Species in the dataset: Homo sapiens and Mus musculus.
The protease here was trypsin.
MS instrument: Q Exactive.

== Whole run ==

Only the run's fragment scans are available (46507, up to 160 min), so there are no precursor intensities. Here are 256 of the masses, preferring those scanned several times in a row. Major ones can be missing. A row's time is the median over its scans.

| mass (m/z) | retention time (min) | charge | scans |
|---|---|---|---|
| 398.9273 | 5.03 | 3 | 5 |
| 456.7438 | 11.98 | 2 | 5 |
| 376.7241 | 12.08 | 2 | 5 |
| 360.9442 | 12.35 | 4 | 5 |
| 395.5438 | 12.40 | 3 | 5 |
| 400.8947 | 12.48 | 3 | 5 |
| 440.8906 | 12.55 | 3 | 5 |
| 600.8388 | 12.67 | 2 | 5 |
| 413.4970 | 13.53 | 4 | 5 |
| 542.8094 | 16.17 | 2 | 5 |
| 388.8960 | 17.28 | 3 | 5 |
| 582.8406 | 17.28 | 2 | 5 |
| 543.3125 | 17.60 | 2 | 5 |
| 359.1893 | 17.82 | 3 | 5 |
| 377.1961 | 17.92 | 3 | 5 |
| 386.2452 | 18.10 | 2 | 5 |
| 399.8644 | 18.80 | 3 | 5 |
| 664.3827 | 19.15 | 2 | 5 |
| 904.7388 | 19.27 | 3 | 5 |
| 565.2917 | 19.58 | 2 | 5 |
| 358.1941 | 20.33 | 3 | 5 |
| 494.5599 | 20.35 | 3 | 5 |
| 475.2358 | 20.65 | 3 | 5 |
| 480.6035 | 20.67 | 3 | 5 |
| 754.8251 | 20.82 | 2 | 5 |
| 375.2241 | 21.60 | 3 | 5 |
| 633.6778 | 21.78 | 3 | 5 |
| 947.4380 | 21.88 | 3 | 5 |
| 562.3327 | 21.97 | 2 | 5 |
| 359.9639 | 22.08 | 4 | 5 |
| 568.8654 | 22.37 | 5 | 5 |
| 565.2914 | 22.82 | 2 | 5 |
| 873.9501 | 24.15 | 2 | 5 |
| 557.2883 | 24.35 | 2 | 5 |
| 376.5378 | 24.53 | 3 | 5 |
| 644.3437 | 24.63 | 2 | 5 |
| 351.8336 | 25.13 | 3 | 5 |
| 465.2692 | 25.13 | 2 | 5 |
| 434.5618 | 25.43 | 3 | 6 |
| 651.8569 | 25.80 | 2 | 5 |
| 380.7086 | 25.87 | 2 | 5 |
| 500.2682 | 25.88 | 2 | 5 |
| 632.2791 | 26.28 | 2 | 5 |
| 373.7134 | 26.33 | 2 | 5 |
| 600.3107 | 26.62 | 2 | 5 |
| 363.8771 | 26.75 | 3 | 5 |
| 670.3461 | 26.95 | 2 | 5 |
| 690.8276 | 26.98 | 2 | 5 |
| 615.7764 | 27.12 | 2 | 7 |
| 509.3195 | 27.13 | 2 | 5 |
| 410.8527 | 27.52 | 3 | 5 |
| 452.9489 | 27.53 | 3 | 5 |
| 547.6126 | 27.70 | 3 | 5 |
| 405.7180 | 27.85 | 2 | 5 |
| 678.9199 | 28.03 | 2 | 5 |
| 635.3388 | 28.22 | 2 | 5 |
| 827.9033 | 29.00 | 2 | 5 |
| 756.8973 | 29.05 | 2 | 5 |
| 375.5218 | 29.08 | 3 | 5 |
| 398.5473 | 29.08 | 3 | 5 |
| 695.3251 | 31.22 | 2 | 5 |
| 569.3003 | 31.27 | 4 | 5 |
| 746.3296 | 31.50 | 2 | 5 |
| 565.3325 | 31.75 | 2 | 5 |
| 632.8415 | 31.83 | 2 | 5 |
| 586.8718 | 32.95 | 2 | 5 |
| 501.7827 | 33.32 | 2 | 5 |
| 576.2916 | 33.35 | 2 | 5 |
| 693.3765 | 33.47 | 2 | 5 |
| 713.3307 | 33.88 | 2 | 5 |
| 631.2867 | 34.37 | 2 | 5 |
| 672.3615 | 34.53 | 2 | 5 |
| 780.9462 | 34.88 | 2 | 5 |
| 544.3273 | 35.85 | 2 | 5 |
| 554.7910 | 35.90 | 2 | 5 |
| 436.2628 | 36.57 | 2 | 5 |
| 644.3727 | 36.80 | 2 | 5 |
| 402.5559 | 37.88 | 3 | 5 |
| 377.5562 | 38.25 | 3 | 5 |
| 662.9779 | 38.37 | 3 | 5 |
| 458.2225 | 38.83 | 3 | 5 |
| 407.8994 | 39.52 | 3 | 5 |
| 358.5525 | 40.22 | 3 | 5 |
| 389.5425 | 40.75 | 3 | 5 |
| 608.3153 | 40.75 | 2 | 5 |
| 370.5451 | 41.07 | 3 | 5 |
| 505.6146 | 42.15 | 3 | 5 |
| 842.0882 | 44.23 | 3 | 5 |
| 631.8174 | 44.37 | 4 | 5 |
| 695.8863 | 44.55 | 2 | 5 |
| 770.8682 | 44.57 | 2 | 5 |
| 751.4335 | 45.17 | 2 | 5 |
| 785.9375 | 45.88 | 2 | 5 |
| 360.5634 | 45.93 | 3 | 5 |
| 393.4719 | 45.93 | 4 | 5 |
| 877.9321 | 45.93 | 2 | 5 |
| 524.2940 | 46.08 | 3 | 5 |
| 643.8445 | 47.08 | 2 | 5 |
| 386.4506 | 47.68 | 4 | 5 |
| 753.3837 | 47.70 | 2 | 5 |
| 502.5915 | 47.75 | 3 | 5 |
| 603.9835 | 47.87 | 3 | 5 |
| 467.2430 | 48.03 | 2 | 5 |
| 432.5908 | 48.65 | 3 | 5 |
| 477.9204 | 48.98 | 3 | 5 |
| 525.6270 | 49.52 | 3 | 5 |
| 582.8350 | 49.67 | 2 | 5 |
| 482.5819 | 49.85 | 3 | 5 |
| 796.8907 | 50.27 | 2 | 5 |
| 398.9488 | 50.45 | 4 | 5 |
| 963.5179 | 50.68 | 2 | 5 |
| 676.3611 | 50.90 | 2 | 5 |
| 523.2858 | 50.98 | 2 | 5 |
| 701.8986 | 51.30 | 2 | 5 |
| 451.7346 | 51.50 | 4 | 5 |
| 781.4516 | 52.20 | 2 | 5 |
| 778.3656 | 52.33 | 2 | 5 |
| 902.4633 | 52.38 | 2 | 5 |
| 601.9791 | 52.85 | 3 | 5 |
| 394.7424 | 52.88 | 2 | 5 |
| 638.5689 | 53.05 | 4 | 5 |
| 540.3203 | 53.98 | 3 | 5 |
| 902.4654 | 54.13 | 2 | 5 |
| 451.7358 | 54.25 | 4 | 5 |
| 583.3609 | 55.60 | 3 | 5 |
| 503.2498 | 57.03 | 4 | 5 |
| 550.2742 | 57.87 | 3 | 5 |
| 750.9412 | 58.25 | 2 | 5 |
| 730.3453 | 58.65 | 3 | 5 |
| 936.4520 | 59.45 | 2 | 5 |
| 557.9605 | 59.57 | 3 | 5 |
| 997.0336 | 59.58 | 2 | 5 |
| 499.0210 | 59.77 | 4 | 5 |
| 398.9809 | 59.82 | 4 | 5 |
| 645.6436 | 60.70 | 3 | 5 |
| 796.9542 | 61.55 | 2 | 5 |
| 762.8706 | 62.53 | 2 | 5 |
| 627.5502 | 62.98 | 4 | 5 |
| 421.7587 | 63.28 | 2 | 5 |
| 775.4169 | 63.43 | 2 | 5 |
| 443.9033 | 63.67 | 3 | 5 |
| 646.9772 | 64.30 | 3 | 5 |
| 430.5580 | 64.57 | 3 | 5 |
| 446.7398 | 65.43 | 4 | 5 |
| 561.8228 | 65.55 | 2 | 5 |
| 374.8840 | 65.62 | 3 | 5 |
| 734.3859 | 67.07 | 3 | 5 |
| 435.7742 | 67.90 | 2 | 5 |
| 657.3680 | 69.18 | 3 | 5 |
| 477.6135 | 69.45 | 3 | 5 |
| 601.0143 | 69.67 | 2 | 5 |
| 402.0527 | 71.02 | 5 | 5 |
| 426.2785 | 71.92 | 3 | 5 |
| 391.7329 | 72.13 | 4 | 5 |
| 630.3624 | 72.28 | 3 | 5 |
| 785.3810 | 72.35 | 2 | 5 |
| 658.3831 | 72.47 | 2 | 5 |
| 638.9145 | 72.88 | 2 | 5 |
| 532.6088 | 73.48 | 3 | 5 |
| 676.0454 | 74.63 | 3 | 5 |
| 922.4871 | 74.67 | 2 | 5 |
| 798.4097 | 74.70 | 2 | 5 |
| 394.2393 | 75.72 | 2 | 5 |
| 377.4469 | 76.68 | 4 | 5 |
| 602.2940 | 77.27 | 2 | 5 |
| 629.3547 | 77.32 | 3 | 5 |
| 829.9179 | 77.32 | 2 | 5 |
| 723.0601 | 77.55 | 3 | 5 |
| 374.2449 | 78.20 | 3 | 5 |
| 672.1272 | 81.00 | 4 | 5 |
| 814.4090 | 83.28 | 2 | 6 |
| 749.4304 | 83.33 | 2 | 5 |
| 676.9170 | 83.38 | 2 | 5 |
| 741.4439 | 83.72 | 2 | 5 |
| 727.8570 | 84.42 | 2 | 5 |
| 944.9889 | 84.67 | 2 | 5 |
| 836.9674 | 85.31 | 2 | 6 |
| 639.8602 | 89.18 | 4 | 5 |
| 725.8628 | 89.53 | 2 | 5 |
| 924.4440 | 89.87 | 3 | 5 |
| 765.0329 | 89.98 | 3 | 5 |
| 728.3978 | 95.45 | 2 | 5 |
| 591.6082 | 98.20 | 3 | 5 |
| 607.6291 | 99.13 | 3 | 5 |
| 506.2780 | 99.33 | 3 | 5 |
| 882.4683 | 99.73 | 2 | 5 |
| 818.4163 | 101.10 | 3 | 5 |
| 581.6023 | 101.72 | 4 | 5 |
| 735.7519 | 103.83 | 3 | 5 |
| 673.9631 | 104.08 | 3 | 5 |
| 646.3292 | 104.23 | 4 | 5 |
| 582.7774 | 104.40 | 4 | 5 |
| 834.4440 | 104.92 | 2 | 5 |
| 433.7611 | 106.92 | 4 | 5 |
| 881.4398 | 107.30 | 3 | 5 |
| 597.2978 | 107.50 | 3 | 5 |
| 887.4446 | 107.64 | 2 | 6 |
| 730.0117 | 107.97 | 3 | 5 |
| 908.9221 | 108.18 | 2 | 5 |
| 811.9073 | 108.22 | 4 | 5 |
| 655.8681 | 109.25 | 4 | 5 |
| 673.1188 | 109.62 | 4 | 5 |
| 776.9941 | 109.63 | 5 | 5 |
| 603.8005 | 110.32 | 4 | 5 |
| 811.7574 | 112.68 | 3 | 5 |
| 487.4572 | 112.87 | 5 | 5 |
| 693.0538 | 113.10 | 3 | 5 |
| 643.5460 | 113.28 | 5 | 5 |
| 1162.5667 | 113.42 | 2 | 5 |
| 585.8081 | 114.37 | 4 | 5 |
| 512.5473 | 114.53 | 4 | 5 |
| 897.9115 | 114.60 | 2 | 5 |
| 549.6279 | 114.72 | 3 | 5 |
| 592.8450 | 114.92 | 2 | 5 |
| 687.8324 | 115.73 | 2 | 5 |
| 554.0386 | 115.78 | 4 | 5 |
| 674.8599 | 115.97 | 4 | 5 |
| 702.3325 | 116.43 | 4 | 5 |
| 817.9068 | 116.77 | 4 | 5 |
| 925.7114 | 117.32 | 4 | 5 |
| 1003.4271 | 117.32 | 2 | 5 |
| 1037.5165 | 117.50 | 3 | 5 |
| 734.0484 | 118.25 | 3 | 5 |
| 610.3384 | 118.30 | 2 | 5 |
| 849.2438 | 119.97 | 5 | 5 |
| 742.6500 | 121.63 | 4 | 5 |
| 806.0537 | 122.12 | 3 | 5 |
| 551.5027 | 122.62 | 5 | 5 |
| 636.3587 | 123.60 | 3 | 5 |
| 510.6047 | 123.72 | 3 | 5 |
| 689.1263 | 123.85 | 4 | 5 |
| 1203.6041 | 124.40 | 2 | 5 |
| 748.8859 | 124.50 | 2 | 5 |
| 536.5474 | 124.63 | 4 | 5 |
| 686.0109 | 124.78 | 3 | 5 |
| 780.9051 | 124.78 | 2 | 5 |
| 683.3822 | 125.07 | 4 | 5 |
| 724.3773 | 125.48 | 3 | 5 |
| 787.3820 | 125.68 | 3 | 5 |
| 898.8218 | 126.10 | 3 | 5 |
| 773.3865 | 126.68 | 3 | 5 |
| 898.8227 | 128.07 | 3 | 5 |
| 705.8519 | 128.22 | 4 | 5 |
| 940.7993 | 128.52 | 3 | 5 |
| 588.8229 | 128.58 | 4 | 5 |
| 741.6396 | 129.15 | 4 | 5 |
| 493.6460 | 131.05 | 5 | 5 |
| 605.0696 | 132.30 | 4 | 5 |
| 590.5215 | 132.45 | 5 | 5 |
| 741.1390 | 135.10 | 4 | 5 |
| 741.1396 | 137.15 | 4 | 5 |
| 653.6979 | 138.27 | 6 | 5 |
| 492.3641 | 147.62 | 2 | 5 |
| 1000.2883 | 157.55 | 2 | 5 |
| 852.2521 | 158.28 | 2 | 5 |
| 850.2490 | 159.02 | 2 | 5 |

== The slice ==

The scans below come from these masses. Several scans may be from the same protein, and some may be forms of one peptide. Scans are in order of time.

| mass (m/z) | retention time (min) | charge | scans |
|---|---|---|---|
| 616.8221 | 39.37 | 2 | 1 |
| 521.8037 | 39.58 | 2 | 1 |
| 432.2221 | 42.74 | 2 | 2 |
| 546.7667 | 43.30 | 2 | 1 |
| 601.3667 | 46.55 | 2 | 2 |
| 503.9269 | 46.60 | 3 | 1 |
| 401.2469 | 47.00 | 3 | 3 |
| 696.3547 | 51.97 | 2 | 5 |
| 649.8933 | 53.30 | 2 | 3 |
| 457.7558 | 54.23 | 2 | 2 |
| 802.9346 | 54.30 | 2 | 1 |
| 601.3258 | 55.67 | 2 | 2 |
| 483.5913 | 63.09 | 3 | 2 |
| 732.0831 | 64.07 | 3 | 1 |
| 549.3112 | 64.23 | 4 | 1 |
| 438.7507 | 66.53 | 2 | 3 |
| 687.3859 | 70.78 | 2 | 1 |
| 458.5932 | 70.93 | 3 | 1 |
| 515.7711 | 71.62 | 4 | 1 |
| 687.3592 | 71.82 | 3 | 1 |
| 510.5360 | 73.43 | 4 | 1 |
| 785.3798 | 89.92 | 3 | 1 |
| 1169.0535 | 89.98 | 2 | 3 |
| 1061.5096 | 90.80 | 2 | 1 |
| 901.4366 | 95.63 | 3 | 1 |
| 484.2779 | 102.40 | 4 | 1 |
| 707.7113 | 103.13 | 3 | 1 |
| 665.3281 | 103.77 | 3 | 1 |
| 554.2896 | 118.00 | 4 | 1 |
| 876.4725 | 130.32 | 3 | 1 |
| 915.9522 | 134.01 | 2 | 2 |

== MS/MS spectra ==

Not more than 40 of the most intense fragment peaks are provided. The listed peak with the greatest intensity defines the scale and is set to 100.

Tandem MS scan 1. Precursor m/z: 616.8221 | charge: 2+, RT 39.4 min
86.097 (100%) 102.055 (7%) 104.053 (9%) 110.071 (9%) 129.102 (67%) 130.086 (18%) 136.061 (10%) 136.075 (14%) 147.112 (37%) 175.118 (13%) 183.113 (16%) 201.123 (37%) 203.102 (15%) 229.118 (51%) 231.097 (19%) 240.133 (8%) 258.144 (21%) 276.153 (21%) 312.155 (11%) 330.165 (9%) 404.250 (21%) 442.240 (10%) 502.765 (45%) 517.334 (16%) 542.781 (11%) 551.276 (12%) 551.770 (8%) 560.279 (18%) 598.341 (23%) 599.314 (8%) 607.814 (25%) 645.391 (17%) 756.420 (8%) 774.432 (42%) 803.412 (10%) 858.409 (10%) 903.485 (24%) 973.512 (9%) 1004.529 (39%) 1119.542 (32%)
Potential peptides:
  LDTEEQLKEK, probability 99%
What each peak is:
imm. L/I 86.097
y1-H2O 129.102
b2 229.118
y8++ 502.765
y6 774.432
y8 1004.529
y1 147.112
a2 201.123
y9 1119.542
precursor-H2O++ 607.814
y7 903.485
y2-H2O 258.144
y2 276.153
y3 404.250
int. TE 231.097
y1-NH3 130.086
y9++ 560.279
y5 645.391
y4 517.334
int. TE-CO 203.102
y9-H2O++ 551.276
b3-H2O 312.155
b3 330.165
y9-NH3++ 551.770
y6-H2O 756.420
imm. E 102.055

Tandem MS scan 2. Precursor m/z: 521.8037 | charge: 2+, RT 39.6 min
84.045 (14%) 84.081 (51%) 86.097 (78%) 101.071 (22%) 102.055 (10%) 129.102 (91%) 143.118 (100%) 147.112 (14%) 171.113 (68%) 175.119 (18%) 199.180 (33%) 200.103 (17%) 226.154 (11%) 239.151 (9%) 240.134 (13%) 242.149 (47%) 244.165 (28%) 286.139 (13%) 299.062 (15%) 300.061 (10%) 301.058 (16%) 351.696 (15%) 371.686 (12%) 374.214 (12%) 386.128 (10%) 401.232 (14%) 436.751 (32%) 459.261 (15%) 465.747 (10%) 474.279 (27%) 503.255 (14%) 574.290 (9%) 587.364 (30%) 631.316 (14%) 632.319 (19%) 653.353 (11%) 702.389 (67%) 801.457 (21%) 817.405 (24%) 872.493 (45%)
Potential peptides:
  AVAVDLGNRK, probability 99%
What each peak is:
a2 143.118
y1-H2O 129.102
imm. L/I 86.097
b2 171.113
y6 702.389
imm. K-NH3 84.081
b3 242.149
y8 872.493
y8++ 436.751
y5 587.364
y4 474.279
y7 801.457
y6++ 351.696
y1 147.112
y7++ 401.232
int. AVD 286.139

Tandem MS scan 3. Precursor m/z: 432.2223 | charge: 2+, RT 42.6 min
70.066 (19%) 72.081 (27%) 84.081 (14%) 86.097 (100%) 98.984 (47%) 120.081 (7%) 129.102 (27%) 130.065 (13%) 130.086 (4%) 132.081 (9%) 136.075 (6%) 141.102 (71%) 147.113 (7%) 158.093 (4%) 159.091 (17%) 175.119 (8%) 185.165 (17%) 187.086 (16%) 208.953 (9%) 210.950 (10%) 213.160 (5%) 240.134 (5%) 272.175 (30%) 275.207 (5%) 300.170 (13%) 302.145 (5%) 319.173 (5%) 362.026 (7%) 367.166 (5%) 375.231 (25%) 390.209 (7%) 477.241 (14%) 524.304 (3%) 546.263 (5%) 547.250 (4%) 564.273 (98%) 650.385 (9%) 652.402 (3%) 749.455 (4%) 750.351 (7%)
Potential peptides:
  LWSSAGSR, probability 99%
What each peak is:
imm. L/I 86.097
y6 564.273
a2 272.175
imm. W 159.091
y5 477.241
b2 300.170
y1 175.119
y7 750.351
y4 390.209
y3 319.173
y7-NH3++ 367.166
y6-H2O 546.263
y3-NH3 302.145
y1-NH3 158.093
y6-NH3 547.250

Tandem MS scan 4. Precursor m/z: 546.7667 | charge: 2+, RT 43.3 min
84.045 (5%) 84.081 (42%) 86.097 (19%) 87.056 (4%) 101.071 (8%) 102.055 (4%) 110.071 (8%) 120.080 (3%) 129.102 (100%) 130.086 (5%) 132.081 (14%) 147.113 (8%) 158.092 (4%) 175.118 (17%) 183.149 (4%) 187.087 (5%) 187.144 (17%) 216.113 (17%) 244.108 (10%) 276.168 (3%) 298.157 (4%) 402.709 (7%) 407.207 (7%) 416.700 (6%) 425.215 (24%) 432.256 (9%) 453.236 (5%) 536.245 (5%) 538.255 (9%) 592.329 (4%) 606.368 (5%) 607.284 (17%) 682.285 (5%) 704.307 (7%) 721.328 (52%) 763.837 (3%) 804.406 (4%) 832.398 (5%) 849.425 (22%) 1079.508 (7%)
Potential peptides:
  GWKNAEMTR, probability 99%
What each peak is:
y6 721.328
imm. K-NH3 84.081
y7++ 425.215
y7 849.425
y1 175.118
a2 216.113
y5 607.284
b2 244.108
precursor-NH3++ 538.255
y6-NH3 704.307
y3 407.207
y7-NH3++ 416.700
y4 536.245
y7-NH3 832.398
imm. E-H2O 84.045
imm. E 102.055
y1-NH3 158.092
imm. N 87.056
y2 276.168

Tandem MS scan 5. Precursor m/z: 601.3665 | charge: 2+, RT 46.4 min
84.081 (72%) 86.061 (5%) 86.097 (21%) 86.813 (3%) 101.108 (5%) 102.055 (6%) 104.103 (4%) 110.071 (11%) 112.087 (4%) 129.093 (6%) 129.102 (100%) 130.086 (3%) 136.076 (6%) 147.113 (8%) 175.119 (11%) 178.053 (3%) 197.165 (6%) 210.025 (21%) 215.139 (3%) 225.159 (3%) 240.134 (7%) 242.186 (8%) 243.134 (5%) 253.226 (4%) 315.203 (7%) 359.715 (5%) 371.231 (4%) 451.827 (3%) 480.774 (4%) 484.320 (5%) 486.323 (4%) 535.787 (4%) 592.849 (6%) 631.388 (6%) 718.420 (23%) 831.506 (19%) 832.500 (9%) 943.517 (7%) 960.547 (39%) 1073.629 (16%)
Potential peptides:
  KLEISSGKLAR, probability 99%
What each peak is:
imm. K-NH3 84.081
y9 960.547
y7 718.420
imm. L/I 86.097
y8 831.506
y10 1073.629
y1 175.119
b2 242.186
y9-NH3 943.517
imm. E 102.055
y6 631.388
precursor-NH3++ 592.849
a1 101.108
y7++ 359.715
imm. R-NH3 112.087
y9++ 480.774
b3 371.231
b2-NH3 225.159

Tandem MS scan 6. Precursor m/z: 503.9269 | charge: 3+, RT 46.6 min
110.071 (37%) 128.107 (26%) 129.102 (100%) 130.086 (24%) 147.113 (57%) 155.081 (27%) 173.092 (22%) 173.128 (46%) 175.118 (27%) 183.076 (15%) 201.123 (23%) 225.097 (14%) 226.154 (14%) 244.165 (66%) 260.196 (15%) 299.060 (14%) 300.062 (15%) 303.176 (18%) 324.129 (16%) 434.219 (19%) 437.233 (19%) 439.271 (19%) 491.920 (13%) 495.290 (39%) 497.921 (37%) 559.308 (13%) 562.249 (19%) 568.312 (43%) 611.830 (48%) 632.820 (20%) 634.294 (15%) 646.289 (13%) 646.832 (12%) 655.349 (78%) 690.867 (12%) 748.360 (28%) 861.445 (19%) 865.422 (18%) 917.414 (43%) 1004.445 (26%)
Potential peptides:
  EASSEELKAAYRR, probability 99%
What each peak is:
y11++ 655.349
y10++ 611.830
y9++ 568.312
precursor-H2O+++ 497.921
y1 175.118
a2 173.092
y11+++ 437.233
y7++ 439.271
b2-H2O 183.076
y9-H2O++ 559.308
y11-NH3++ 646.832
y12++ 690.867
Likely interfering peptide: VTPAHSPADAEMGAR/3 at m/z 503.91, with b2 201.123, y3 303.176, y4 434.219, y6 634.294, y9 917.414, y10 1004.445

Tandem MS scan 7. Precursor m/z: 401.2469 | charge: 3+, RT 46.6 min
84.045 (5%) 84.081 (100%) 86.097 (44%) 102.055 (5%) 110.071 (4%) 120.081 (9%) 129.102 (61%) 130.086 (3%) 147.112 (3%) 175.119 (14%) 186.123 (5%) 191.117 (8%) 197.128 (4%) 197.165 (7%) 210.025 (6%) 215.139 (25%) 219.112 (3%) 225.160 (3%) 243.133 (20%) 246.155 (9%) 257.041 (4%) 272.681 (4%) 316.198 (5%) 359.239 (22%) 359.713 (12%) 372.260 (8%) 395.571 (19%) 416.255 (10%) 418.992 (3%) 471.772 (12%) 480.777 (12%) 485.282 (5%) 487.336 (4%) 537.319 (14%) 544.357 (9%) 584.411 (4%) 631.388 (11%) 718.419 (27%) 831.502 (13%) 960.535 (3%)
The same neutral mass as scan 5, in a different charge state and at about the same time. Shared peaks include that scan's y1, y6, y7, y7++, y8 and y9++.
Potential peptides:
  KLEISSGKLAR, probability 99%
What each peak is:
imm. K-NH3 84.081
imm. L/I 86.097
y7 718.419
int. LE-CO 215.139
y3 359.239
int. LE 243.133
precursor-NH3+++ 395.571
y10++ 537.319
y1 175.119
y8 831.502
y7++ 359.713
y9++ 480.777
y9-H2O++ 471.772
y6 631.388
y8++ 416.255
y5 544.357
y2 246.155
int. GK 186.123
imm. E-H2O 84.045
imm. E 102.055
y6++ 316.198
y4 487.336
y5++ 272.681
b2-NH3 225.160

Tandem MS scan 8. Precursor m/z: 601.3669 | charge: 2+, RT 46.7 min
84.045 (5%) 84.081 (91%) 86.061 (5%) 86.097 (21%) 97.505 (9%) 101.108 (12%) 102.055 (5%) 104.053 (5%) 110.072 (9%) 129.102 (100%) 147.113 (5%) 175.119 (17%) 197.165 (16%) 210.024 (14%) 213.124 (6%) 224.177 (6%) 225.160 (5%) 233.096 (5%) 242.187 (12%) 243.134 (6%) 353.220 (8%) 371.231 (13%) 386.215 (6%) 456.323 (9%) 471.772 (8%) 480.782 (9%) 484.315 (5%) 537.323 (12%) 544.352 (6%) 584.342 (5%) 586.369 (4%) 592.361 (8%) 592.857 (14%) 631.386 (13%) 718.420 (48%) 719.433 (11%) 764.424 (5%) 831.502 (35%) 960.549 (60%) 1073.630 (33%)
Same neutral mass as scan 7, at another charge and at about the same time. Shared peaks include that scan's y1, y5, y6, y7, y8, y9++ and y10++.
Potential peptides:
  KLEISSGKLAR, probability 99%
What each peak is:
imm. K-NH3 84.081
y9 960.549
y7 718.420
y8 831.502
y10 1073.630
imm. L/I 86.097
y1 175.119
precursor-NH3++ 592.857
y6 631.386
b3 371.231
a1 101.108
y10++ 537.323
b2 242.187
y9++ 480.782
b3-H2O 353.220
precursor-H2O++ 592.361
y9-H2O++ 471.772
int. LE 243.134
y5 544.352
b2-H2O 224.177
imm. E 102.055
imm. E-H2O 84.045
b4 484.315
b2-NH3 225.160

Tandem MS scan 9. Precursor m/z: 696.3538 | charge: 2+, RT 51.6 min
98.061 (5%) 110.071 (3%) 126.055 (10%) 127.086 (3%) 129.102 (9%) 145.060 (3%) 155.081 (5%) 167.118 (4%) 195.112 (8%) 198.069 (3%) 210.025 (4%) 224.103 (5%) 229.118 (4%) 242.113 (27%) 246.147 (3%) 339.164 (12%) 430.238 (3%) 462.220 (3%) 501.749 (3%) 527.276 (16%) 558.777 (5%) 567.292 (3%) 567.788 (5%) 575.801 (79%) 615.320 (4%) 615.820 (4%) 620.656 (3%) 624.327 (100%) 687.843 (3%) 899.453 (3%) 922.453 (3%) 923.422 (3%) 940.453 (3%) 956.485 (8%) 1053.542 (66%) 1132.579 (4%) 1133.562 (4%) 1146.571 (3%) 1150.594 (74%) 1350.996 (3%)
Potential peptides:
  SGPPPGSQRGPGANI, probability 90%
What each peak is:
y13++ 624.327
y12++ 575.801
y12 1150.594
y11 1053.542
b3 242.113
y11++ 527.276
b4 339.164
y10 956.485
int. PP 195.112
b3-H2O 224.103
int. GP 155.081
y12-NH3 1133.562
y12-H2O 1132.579
y13-NH3++ 615.820
int. PP-CO 167.118
y13-H2O++ 615.320
y2-NH3 229.118
int. GP-CO 127.086
b13 1146.571
y12-NH3++ 567.292
precursor-NH3++ 687.843
y2 246.147
y9 899.453
b2 145.060

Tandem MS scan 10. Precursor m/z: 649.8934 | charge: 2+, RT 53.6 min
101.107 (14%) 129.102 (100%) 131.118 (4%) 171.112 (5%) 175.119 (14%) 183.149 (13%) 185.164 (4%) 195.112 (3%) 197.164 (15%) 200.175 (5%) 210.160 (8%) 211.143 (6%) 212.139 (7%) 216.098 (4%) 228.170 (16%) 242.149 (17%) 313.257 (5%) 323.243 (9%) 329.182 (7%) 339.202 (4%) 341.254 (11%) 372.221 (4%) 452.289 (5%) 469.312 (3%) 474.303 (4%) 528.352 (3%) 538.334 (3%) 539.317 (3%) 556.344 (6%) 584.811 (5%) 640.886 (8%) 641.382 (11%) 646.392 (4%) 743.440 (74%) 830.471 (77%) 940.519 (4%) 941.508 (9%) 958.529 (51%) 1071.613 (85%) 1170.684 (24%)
Potential peptides:
  KVLQSPATTVVR, probability 99%
What each peak is:
y10 1071.613
y8 830.471
y7 743.440
y9 958.529
y11 1170.684
int. LQ 242.149
b2 228.170
y1 175.119
a1 101.107
precursor-NH3++ 641.382
b3 341.254
b3-H2O 323.243
y9-NH3 941.508
b2-H2O 210.160
precursor-H2O++ 640.886
int. LQS 329.182
b5 556.344
b2-NH3 211.143
a3 313.257
a2 200.175
b4-NH3 452.289
y9-H2O 940.519
int. QS 216.098
y6 646.392
y7++ 372.221
y4 474.303
b4 469.312
a5 528.352
b5-NH3 539.317
b5-H2O 538.334

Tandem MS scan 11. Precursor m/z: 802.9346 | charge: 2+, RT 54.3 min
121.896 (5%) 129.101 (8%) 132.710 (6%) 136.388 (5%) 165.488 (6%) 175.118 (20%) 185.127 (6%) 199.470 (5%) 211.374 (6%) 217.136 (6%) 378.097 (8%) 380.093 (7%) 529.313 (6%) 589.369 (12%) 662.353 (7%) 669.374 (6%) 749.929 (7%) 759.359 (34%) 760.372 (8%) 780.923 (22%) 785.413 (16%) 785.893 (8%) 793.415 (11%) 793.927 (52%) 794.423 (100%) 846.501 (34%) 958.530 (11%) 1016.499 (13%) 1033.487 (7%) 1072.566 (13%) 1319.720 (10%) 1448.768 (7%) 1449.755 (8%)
Potential peptides:
  REIGTSDKEILTSR, probability 90%
What each peak is:
precursor-NH3++ 794.423
precursor-H2O++ 793.927
b7 759.359
y7 846.501
y1 175.118
b9 1016.499
y5 589.369
y12 1319.720
y13 1448.768

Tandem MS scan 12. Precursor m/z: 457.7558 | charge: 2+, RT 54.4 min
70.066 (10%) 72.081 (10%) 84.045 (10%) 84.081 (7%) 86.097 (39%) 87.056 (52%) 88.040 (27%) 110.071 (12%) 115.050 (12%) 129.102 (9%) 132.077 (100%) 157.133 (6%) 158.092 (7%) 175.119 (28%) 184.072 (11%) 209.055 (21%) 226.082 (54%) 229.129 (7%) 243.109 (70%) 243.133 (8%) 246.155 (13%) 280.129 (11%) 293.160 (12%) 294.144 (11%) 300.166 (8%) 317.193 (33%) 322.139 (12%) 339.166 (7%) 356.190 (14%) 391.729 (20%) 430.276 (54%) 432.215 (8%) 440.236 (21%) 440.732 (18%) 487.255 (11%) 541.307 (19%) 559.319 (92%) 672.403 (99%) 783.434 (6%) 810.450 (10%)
Potential peptides:
  NQLELAAR, probability 99%
What each peak is:
y6 672.403
y5 559.319
b2 243.109
b2-NH3 226.082
y4 430.276
a1 87.056
imm. L/I 86.097
y3 317.193
y1 175.119
y7-H2O++ 391.729
y5-H2O 541.307
b3 356.190
y2 246.155
imm. E-H2O 84.045
int. LE 243.133
y3-NH3 300.166
b3-NH3 339.166
y2-NH3 229.129
y1-NH3 158.092
y7-NH3 783.434

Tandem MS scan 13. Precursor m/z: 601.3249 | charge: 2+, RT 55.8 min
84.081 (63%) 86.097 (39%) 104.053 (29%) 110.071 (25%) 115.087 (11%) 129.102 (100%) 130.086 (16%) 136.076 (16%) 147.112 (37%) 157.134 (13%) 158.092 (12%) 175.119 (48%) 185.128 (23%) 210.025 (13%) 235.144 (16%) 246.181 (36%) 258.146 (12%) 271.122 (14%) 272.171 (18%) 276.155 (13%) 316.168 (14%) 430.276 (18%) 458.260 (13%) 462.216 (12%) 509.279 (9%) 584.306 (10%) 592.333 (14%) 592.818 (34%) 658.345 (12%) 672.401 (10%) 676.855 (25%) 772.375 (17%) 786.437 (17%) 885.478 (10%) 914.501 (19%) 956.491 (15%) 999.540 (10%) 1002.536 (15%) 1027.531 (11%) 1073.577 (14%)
Compared with scan 12, this peptide measures about 287.14 Da heavier. Shared peaks include scan 12's y1, y4 and y6.
Potential peptides:
  MRNQLELAAR, probability 99%
What each peak is:
y1 175.119
imm. L/I 86.097
precursor-NH3++ 592.818
imm. M 104.053
y8 914.501
y4 430.276
b6 772.375
b8 956.491
b2-NH3 271.122
y1-NH3 158.092
b9 1027.531
a9 999.540
y6 672.401

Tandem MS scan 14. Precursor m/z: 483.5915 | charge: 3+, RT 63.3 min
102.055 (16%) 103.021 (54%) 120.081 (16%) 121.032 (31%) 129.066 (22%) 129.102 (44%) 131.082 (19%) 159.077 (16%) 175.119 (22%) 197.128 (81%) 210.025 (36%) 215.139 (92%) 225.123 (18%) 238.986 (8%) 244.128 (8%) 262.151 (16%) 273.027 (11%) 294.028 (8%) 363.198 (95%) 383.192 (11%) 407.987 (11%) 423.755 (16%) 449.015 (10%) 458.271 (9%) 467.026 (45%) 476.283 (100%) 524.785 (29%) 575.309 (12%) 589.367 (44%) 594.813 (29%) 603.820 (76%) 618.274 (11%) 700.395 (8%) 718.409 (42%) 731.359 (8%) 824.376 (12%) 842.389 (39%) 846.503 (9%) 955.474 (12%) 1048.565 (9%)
Compared with scan 11, the neutral mass is about 156.10 Da lighter. The peaks in common include scan 11's y1, y5 and y7.
Potential peptides:
  EIGTSDKEILTSR, probability 99%
What each peak is:
y4 476.283
y3 363.198
a2 215.139
y11++ 603.820
y5 589.367
y6 718.409
b8-H2O 842.389
y9++ 524.785
y11-H2O++ 594.813
y1 175.119
int. GT-CO 131.082
b2-H2O 225.123
y7++ 423.755
y2 262.151
a1 102.055
int. GT 159.077
y10++ 575.309
b9-H2O 955.474
b4-H2O 383.192
y4-H2O 458.271
y7 846.503
y9 1048.565
int. DK 244.128
b7 731.359
y6-H2O 700.395

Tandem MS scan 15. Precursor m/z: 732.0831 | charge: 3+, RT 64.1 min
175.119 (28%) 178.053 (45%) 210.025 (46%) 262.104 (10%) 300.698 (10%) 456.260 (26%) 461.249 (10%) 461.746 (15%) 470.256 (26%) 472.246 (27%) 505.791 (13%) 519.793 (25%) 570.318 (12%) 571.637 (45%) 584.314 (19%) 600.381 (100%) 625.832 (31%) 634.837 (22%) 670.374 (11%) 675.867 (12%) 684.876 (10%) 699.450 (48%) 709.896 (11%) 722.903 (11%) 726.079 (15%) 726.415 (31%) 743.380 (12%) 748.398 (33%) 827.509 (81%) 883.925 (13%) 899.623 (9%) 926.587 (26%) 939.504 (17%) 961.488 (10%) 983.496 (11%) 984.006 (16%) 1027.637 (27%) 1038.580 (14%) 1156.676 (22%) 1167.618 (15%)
Potential peptides:
  ASRKENGPVVETVQVPLSKR, probability 90%
What each peak is:
y5 600.381
y7 827.509
y6 699.450
b14++ 748.398
precursor-NH3+++ 726.415
b12-H2O++ 625.832
y1 175.119
y9 1027.637
y8 926.587
b9++ 470.256
b10++ 519.793
y10 1156.676
b12++ 634.837
b11++ 584.314
b9 939.504
precursor-H2O+++ 726.079
b9-NH3++ 461.746
b11 1167.618
b10 1038.580
y10-NH3++ 570.318
b13-NH3++ 675.867
b7 743.380
y5++ 300.698
b9-H2O++ 461.249

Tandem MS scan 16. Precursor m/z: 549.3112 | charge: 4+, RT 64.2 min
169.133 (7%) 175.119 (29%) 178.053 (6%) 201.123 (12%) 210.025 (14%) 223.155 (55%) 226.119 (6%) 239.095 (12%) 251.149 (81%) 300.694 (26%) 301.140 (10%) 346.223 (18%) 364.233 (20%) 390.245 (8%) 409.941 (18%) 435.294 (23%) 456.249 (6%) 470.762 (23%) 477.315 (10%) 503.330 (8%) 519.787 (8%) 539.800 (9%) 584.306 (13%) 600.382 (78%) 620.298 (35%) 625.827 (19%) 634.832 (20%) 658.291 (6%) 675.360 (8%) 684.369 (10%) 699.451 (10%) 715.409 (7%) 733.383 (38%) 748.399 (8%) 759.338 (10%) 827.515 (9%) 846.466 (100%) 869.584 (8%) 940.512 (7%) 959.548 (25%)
Same neutral mass as scan 15, at another charge and at about the same time. Recurring here: scan 15's b11++, b12++, b14++, y1, y5, y5++, y6 and y7.
Potential peptides:
  ASRKENGPVVETVQVPLSKR, probability 90%
What each peak is:
y5 600.382
y1 175.119
y5++ 300.694
b12++ 634.832
b12-H2O++ 625.827
b11++ 584.306
int. TV 201.123
y6 699.451
b13++ 684.369
y7 827.515
y3 390.245
y4 503.330
b14++ 748.399
b10++ 519.787
b13-H2O++ 675.360
Likely interfering peptide: HLLIGVSSDR/2 at m/z 548.81, with b2 251.149, b3 364.233, b4 477.315, y6 620.298, y7 733.383, y8 846.466, y9 959.548

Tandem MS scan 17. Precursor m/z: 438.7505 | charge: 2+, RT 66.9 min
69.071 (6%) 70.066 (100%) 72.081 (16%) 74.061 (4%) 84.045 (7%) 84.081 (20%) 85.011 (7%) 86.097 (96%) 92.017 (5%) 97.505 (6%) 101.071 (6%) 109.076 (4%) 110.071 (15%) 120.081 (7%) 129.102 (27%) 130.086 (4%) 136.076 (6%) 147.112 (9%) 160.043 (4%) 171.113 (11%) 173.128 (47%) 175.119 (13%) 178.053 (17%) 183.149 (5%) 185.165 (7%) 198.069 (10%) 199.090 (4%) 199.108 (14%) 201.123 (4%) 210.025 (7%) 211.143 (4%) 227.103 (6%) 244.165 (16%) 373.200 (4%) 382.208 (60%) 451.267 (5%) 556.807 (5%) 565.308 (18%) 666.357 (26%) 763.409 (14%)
Potential peptides:
  IPTNYLR, probability 99%
What each peak is:
imm. P 70.066
imm. L/I 86.097
y6++ 382.208
y5 666.357
y4 565.308
int. PT 199.108
y6 763.409
y1 175.119
int. PT-CO 171.113
imm. Y 136.076
y3 451.267
a2 183.149
y6-H2O++ 373.200
imm. T 74.061
b2 211.143

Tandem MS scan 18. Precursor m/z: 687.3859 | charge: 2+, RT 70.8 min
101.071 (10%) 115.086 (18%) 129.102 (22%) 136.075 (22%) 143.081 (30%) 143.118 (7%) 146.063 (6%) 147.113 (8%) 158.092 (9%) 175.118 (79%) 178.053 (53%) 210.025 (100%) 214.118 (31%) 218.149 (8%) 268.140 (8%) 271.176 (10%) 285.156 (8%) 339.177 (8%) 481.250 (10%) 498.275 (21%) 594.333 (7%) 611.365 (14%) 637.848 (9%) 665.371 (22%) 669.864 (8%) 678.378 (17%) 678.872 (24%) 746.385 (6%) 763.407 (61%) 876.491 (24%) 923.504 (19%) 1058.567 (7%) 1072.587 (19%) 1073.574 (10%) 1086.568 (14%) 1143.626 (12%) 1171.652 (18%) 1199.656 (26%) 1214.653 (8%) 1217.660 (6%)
Potential peptides:
  AAAAGRIPTNYLR, probability 99%
What each peak is:
y1 175.118
y6 763.407
b3 214.118
b2 143.081
b12 1199.656
y7 876.491
precursor-NH3++ 678.872
imm. Y 136.075
b6 498.275
b10 923.504
y9-NH3 1072.587
a2 115.086
a12 1171.652
precursor-H2O++ 678.378
b11 1086.568
b7 611.365
y10-NH3 1143.626
y2-NH3 271.176
b6-NH3 481.250
y1-NH3 158.092
y11-NH3 1214.653
b4 285.156
a11 1058.567
b7-NH3 594.333
y6-NH3 746.385

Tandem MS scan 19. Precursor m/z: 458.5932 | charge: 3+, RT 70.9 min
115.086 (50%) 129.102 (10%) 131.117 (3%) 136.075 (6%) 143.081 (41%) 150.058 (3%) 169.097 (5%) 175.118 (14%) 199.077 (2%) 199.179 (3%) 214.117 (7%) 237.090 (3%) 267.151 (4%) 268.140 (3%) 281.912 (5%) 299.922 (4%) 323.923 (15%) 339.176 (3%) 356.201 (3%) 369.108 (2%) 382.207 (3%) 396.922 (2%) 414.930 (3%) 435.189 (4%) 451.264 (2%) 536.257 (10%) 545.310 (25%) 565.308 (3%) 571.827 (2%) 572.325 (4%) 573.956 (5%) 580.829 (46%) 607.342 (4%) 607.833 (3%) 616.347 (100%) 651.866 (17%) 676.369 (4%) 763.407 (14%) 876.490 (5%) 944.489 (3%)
Same neutral mass as scan 18, in a different charge state and at about the same time. Shared peaks include scan 18's b2, b3, y1, y6 and y7.
Potential peptides:
  AAAAGRIPTNYLR, probability 99%
What each peak is:
y11++ 616.347
a2 115.086
y10++ 580.829
b2 143.081
y9++ 545.310
y12++ 651.866
y6 763.407
y1 175.118
b3 214.117
imm. Y 136.075
y7 876.490
y11-H2O++ 607.342
y4 565.308
int. AAGR 356.201
y11-NH3++ 607.833
y6++ 382.207
y10-H2O++ 571.827
y3 451.264

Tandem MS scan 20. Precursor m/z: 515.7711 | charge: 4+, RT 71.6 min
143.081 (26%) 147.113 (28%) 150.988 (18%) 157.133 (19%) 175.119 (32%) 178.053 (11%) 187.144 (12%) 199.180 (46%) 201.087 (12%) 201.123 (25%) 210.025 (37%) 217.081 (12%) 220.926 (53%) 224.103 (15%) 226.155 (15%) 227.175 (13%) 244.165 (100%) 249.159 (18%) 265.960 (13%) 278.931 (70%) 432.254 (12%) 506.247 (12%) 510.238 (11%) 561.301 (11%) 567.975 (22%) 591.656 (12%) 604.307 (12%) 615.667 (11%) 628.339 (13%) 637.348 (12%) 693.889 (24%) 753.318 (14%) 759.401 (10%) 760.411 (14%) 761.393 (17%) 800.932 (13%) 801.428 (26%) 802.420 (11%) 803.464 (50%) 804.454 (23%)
Potential peptides:
  ESAATDVLQKKQEAESAVR, probability 99%
What each peak is:
y1 175.119
y12++ 693.889
y15+++ 567.975
y14++ 800.932
y11-H2O++ 628.339
y11++ 637.348
y4 432.254
b2 217.081
y16+++ 591.656
y5 561.301

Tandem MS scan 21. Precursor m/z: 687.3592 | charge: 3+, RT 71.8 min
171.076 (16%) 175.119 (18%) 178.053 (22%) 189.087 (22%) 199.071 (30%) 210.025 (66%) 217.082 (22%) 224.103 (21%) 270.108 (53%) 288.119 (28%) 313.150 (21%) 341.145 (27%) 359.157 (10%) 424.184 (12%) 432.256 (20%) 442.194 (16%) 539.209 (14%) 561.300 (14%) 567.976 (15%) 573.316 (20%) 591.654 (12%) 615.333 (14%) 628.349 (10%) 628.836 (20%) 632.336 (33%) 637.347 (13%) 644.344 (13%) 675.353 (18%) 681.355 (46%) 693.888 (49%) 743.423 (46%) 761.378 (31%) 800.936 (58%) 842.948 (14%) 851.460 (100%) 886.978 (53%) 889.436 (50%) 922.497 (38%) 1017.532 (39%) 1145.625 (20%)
Same neutral mass as scan 20, in a different charge state and at about the same time. The peaks in common include that scan's b2, y1, y4, y5, y11++, y12++, y14++ and y16+++.
Potential peptides:
  ESAATDVLQKKQEAESAVR, probability 99%
What each peak is:
y15++ 851.460
y14++ 800.936
b3-H2O 270.108
y16++ 886.978
y8 889.436
y12++ 693.888
y13++ 743.423
precursor-H2O+++ 681.355
y9 1017.532
y17++ 922.497
y6 632.336
y7 761.378
b2-H2O 199.071
b3 288.119
b4-H2O 341.145
a2 189.087
b2 217.082
y11-NH3++ 628.836
y4 432.256
y10++ 573.316
y10 1145.625
y1 175.119
b5-H2O 442.194
y5 561.300
y15-NH3++ 842.948
y17+++ 615.333
y18+++ 644.344
y11++ 637.347
y16+++ 591.654
b4 359.157

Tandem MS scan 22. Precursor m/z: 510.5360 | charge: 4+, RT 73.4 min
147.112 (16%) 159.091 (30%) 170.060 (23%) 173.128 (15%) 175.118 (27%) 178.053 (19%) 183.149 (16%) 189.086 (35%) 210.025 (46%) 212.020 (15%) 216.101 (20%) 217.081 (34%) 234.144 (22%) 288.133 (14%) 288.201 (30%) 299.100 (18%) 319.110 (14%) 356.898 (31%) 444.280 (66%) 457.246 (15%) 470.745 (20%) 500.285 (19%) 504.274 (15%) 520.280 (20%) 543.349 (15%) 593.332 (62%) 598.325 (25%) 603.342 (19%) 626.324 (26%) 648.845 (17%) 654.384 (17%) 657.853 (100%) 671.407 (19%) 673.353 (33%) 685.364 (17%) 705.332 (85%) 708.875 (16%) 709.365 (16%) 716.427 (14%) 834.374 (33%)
Potential peptides:
  ASRKEN(+0.98)GPVVETVQVPLSK, probability 80%
  other, probability 20%
What each peak is:
y4 444.280
b12-H2O++ 626.324
y2 234.144
b10++ 520.280
b9++ 470.745
y6 671.407
y6-NH3 654.384
y1 147.112
y5 543.349

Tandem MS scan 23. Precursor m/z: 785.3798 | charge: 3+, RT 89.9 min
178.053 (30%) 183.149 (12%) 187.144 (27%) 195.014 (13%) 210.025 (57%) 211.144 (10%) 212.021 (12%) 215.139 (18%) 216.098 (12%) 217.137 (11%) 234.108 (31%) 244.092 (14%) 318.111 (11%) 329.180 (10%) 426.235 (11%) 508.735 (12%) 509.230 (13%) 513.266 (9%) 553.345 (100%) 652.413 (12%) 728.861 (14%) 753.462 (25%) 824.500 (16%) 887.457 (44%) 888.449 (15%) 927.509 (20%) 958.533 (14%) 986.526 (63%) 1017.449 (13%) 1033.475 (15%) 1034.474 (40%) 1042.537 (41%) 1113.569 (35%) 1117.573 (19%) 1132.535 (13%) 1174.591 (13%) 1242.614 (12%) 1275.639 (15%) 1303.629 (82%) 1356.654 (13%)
Potential peptides:
  TLNDRSSIVMGEP(+15.99)ISQSSSNSQ via the M+1 peak, probability 75%
  TLNDRSSIVM(+15.99)GEPISQSSSNSQ via the M+1 peak, probability 5%
  other, probability 20%
What each peak is for the first candidate:
b12 1303.629
b9 986.526
b8 887.457
y2 234.108
a2 187.144
b10 1117.573
b2 215.139
a12 1275.639
a9 958.533
b11 1174.591
y2-H2O 216.098
int. MGE 318.111
b3 329.180

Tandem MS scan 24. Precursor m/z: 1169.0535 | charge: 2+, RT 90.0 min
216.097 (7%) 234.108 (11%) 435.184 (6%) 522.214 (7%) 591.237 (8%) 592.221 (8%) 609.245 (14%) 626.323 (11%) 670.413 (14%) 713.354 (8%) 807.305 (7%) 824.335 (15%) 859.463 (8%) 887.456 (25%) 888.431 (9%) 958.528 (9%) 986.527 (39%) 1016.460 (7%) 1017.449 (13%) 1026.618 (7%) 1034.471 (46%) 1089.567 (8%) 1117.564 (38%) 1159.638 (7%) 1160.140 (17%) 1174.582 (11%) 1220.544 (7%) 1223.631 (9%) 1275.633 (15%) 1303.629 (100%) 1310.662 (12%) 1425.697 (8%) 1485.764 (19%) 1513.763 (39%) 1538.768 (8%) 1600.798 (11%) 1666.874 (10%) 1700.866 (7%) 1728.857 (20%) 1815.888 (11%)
Potential peptides:
  TLNDRSSIVMGEPISQSSSNSQ, probability 99%
What each peak is:
b12 1303.629
y10 1034.471
b9 986.527
b14 1513.763
b10 1117.564
b8 887.456
b16 1728.857
a14 1485.764
a12 1275.633
y8 824.335
y6 609.245
y10-NH3 1017.449
y2 234.108
b15 1600.798
b17 1815.888
b11 1174.582
a9 958.528
a8 859.463
y6-H2O 591.237
a10 1089.567
y6-NH3 592.221
y10-H2O 1016.460
y12 1220.544
y8-NH3 807.305
y2-H2O 216.097
y5 522.214
a16 1700.866
y4 435.184
Likely interfering peptide: TILDKVKLDSPAGTALSPSGHTK/2 at m/z 1168.65, with y6 626.323, b6 670.413, y7 713.354, b9 1026.618, y13 1223.631, y14 1310.662, y15 1425.697, y16 1538.768, y17 1666.874

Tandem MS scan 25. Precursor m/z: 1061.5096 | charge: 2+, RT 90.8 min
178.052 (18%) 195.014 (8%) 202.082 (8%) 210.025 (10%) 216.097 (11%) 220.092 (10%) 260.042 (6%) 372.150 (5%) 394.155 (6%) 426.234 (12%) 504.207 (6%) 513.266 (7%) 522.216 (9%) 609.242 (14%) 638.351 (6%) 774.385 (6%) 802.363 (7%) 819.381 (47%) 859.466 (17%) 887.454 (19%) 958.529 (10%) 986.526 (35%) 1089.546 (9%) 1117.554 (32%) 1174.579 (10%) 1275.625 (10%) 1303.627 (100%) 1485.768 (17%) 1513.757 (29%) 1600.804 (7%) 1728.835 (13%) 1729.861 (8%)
Relative to scan 24, the neutral mass is about 215.09 Da lighter. Shared peaks include that scan's b8, b9, b10, b11, b12, b14, b15 and b16. Moved by the same mass: that scan's y4 to 220.092 (y2 here), y6 to 394.155 (y4 here), y8 to 609.242 (y6 here), y10 to 819.381 (y8 here).
Potential peptides:
  TLNDRSSIVMGEPISQSSSN, probability 99%
What each peak is:
b12 1303.627
y8 819.381
b9 986.526
b10 1117.554
b14 1513.757
b8 887.454
a14 1485.768
y6 609.242
b16 1728.835
int. PISQ 426.234
int. SQ 216.097
a12 1275.625
a9 958.529
y2 220.092
b11 1174.579
y5 522.216
y2-H2O 202.082
int. PISQS 513.266
b15 1600.804
y8-NH3 802.363
b7 774.385
y4 394.155
y5-H2O 504.207

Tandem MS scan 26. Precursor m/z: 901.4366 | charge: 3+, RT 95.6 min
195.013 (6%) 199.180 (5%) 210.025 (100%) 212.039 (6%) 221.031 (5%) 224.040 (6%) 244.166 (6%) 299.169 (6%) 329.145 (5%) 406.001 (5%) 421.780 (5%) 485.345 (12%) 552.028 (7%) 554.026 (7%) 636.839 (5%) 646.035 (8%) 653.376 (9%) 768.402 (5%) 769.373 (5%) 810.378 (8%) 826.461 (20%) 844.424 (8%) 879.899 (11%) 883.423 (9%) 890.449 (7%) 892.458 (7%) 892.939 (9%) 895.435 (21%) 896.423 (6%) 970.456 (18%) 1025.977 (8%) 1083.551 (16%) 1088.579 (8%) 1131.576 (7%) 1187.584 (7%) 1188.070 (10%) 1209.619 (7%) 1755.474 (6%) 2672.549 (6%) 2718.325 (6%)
Potential peptides:
  EAQLQSRKEYEQELSDDLHVER, probability 90%
What each peak is:
precursor-H2O+++ 895.435
y8 970.456
y9 1083.551
y7 883.423
y5 653.376
b13++ 810.378
y19++ 1187.584
b3 329.145
y6 768.402

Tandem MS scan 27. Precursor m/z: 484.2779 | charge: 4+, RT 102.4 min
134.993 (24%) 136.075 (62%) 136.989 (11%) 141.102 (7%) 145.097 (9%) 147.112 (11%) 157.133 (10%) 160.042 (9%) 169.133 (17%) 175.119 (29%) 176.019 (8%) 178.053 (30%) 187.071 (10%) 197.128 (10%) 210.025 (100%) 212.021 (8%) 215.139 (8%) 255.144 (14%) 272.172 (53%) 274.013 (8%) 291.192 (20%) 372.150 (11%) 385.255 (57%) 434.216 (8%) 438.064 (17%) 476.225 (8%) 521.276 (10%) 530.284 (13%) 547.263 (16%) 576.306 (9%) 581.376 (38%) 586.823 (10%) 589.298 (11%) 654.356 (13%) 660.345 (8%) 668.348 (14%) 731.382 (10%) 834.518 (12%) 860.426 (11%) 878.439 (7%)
Potential peptides:
  ELGHGALAEKALYPVIPR, probability 90%
What each peak is:
imm. Y 136.075
y3 385.255
y2 272.172
y5 581.376
y1 175.119
y5++ 291.192
int. PV-CO 169.133
b6-H2O 547.263
y2-NH3 255.144
b11-H2O++ 530.284
b9-H2O 860.426
b12-H2O++ 586.823
int. PV 197.128
b8-H2O 731.382
a2 215.139
b5-H2O 476.225
b7-H2O 660.345
b9 878.439

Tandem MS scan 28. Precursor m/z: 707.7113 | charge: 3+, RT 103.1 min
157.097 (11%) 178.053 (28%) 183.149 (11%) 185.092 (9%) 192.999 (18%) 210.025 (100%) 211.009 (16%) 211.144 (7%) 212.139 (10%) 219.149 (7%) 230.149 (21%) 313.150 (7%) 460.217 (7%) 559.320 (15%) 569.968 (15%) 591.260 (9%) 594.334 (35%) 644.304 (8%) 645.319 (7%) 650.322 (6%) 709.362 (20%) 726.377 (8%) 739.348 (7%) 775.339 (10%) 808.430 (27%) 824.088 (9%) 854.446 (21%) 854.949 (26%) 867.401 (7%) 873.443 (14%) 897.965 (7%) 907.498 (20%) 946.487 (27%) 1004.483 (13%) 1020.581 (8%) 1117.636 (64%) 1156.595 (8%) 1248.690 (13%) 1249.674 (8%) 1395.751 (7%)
Potential peptides:
  TKPSPSQFMPLVVDYRQK, probability 99%
What each peak is:
y9 1117.636
y4 594.334
y6 808.430
y16++ 946.487
y14++ isotope 854.949
b2 230.149
y14++ 854.446
y5 709.362
y7 907.498
y9++ 559.320
b8 873.443
b9 1004.483
int. PL-CO 183.149
int. PS-CO 157.097
b2-H2O 212.139
int. PS 185.092
int. PSQFM 591.260
int. PSPSQF 644.304
y8 1020.581
b7 726.377
int. PSQ 313.150
int. PSQF 460.217
int. PL 211.144
y15++ 897.965
y11 1395.751

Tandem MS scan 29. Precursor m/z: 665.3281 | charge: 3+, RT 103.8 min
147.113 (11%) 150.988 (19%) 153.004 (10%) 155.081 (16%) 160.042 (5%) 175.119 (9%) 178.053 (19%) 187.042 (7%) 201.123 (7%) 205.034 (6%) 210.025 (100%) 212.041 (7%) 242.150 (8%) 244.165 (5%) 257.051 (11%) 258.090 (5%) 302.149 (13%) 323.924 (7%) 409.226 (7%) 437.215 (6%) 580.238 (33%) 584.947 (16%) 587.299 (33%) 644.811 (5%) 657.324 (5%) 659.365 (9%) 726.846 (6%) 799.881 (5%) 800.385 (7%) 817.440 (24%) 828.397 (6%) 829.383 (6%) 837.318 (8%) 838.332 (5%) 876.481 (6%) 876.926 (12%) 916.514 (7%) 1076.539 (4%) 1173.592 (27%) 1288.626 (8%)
Potential peptides:
  AGLPGFYDPC(+57.02)VGEEKNLK, probability 99%
What each peak is:
y10++ 587.299
int. PGFYD 580.238
y10 1173.592
y7 817.440
y15+++ 584.947
int. PGF 302.149
y15++ 876.926
y1 147.113
b3 242.150
y11 1288.626
y8 916.514
y7++ 409.226
y13++ isotope 800.385
y14++ 828.397
y13++ 799.881
y11++ 644.811
y9 1076.539

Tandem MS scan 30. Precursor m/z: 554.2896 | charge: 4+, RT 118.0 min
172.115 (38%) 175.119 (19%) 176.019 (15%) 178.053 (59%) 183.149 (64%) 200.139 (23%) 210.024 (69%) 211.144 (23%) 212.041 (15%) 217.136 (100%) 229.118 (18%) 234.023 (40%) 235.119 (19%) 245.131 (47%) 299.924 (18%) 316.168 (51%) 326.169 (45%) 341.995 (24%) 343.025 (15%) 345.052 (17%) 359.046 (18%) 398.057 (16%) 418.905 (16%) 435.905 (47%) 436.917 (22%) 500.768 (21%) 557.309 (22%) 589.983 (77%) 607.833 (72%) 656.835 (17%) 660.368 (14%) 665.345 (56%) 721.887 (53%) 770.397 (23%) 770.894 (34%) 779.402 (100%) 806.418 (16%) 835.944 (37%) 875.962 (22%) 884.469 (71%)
Potential peptides:
  MLAMPIDLDTLSPEERRAR, probability 99%
What each peak is:
y13++ 779.402
a2 217.136
y15+++ 589.983
y10++ 607.833
y15++ 884.469
int. PI-CO 183.149
y11++ 665.345
y12++ 721.887
b3 316.168
b2 245.131
int. PID 326.169
y14++ 835.944
y13-NH3++ 770.894
int. PI 211.144
y13-H2O++ 770.397
y15-NH3++ 875.962
y9++ 557.309
y8++ 500.768
y1 175.119
int. ID 229.118
y11-NH3++ 656.835

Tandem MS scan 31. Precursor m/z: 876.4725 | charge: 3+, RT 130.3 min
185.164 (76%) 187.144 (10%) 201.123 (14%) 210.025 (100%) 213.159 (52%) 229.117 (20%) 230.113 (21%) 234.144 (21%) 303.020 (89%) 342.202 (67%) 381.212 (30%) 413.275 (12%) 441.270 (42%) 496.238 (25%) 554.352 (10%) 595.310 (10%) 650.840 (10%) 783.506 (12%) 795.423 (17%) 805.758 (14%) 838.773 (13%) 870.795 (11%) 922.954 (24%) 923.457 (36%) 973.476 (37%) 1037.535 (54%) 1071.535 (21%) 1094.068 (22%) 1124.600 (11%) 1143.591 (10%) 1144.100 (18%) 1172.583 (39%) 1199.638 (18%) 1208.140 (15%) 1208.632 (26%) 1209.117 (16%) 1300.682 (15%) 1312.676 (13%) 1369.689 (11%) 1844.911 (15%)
Potential peptides:
  LVEVIKTPMTSQKTFESLVDFSK, probability 99%
What each peak is:
a2 185.164
b3 342.202
y18++ 1037.535
b2 213.159
b4 441.270
y10 1172.583
y17++ 973.476
y16++ isotope 923.457
y3 381.212
y21++ isotope 1208.632
y4 496.238
y16++ 922.954
y19++ 1094.068
y2 234.144
y9 1071.535
int. VE 229.117
y20++ isotope 1144.100
y7 795.423
y11 1300.682
y16 1844.911
y21++ 1208.140
int. SL 201.123
y21+++ 805.758
y22+++ 838.773
b7 783.506
a4 413.275
precursor-NH3+++ 870.795
y20++ 1143.591
b5 554.352
y5 595.310
y11++ 650.840

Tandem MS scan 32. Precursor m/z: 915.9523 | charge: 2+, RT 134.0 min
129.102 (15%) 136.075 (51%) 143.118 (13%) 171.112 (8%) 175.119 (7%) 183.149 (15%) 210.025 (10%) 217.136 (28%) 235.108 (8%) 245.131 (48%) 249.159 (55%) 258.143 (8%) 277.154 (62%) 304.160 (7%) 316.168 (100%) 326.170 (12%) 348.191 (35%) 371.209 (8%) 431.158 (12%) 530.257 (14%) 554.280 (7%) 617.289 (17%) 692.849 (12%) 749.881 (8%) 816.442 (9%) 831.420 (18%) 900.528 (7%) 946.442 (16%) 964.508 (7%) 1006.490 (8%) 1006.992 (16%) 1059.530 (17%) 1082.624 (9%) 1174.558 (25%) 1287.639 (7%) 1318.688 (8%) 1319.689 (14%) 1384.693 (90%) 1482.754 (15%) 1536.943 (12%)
Compared with scan 30, the neutral mass is about 383.24 Da lighter. Shared peaks include scan 30's b2, b3 and y1. Shifted by that mass, divided by the ion's charge: that scan's y15++ to 692.849 (y12++ here).
Potential peptides:
  MLAMPIDLDTLSPEER, probability 99%
What each peak is:
b3 316.168
y12 1384.693
b2 245.131
a2 217.136
y10 1174.558
y7 831.420
y5 617.289
y9 1059.530
y8 946.442
y4 530.257
y12++ 692.849
int. PID 326.170
y11 1287.639
y1 175.119
y2 304.160
int. PIDLD 554.280

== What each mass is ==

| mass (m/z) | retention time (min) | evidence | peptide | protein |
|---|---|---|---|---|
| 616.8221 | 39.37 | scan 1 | LDTEEQLKEK | PNPT1 |
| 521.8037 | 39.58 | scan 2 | AVAVDLGNRK | PNPT1 |
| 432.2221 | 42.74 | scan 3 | LWSSAGSR | PNPT1 |
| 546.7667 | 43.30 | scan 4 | GWKNAEMTR | OXA1L |
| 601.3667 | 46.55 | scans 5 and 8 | KLEISSGKLAR | PNPT1 |
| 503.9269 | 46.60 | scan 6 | EASSEELKAAYRR | DNAJC11 |
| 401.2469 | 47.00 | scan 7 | KLEISSGKLAR | PNPT1 |
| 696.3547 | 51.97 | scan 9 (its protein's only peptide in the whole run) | SGPPPGSQRGPGANI | NCBP2AS2 (rests on one peptide) |
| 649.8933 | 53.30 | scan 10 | KVLQSPATTVVR | PNPT1 |
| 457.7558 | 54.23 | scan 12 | NQLELAAR | OXA1L |
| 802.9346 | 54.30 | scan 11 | REIGTSDKEILTSR | PNPT1 |
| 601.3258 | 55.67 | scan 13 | MRNQLELAAR | OXA1L |
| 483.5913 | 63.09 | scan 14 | EIGTSDKEILTSR | PNPT1 |
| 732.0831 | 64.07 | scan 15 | ASRKENGPVVETVQVPLSKR | PNPT1 |
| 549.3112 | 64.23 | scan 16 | ASRKENGPVVETVQVPLSKR | PNPT1 |
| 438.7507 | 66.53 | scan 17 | IPTNYLR | PNPT1 |
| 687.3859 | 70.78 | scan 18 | AAAAGRIPTNYLR | PNPT1 |
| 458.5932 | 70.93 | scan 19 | AAAAGRIPTNYLR | PNPT1 |
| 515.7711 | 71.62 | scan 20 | ESAATDVLQKKQEAESAVR | DNAJC11 |
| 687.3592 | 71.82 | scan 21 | ESAATDVLQKKQEAESAVR | DNAJC11 |
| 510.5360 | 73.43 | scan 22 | ASRKEN(+0.98)GPVVETVQVPLSK (uncertain) | PNPT1, if the peptide is right |
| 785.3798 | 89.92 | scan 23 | TLNDRSSIVMGEP(+15.99)ISQSSSNSQ via the M+1 peak (uncertain) | PNPT1, if the peptide is right |
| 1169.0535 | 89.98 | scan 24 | TLNDRSSIVMGEPISQSSSNSQ | PNPT1 |
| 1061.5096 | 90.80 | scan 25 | TLNDRSSIVMGEPISQSSSN | PNPT1 |
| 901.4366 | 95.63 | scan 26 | EAQLQSRKEYEQELSDDLHVER | MRPL55 |
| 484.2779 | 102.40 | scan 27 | ELGHGALAEKALYPVIPR | PNPT1 |
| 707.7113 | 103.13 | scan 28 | TKPSPSQFMPLVVDYRQK | PNPT1 |
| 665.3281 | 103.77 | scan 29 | AGLPGFYDPC(+57.02)VGEEKNLK | DNAJC11 |
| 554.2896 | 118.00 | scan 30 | MLAMPIDLDTLSPEERRAR | MRPL55 |
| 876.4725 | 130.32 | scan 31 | LVEVIKTPMTSQKTFESLVDFSK | HADH |
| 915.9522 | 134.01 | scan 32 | MLAMPIDLDTLSPEER | MRPL55 |

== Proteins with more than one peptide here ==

- Scans 1, 2, 3, 5, 7, 8, 10, 11, 14, 15, 16, 17, 18, 19, 24, 25, 27 and 28: 14 peptides of Polyribonucleotide nucleotidyltransferase 1, mitochondrial (PNPT1, Q8TCS8). These scans cover residues 38-65, 88-132, 318-327, 447-464, 598-617 and 750-783 of its 783 residues. Scans 22 and 23 may belong here too.
- Scans 4, 12 and 13: 3 peptides of Mitochondrial inner membrane protein OXA1L (OXA1L, Q15070). These scans cover residues 368-376 and 385-394 of its 435 residues.
- Scans 6, 20, 21 and 29: 3 peptides of DnaJ homolog subfamily C member 11 (DNAJC11, Q9NVH1). These scans cover residues 24-36, 425-443 and 509-526 of its 559 residues.
- Scans 26, 30 and 32: 3 peptides of Large ribosomal subunit protein mL55 (MRPL55, Q7Z7F7). These scans cover residues 74-92 and 97-118 of its 128 residues.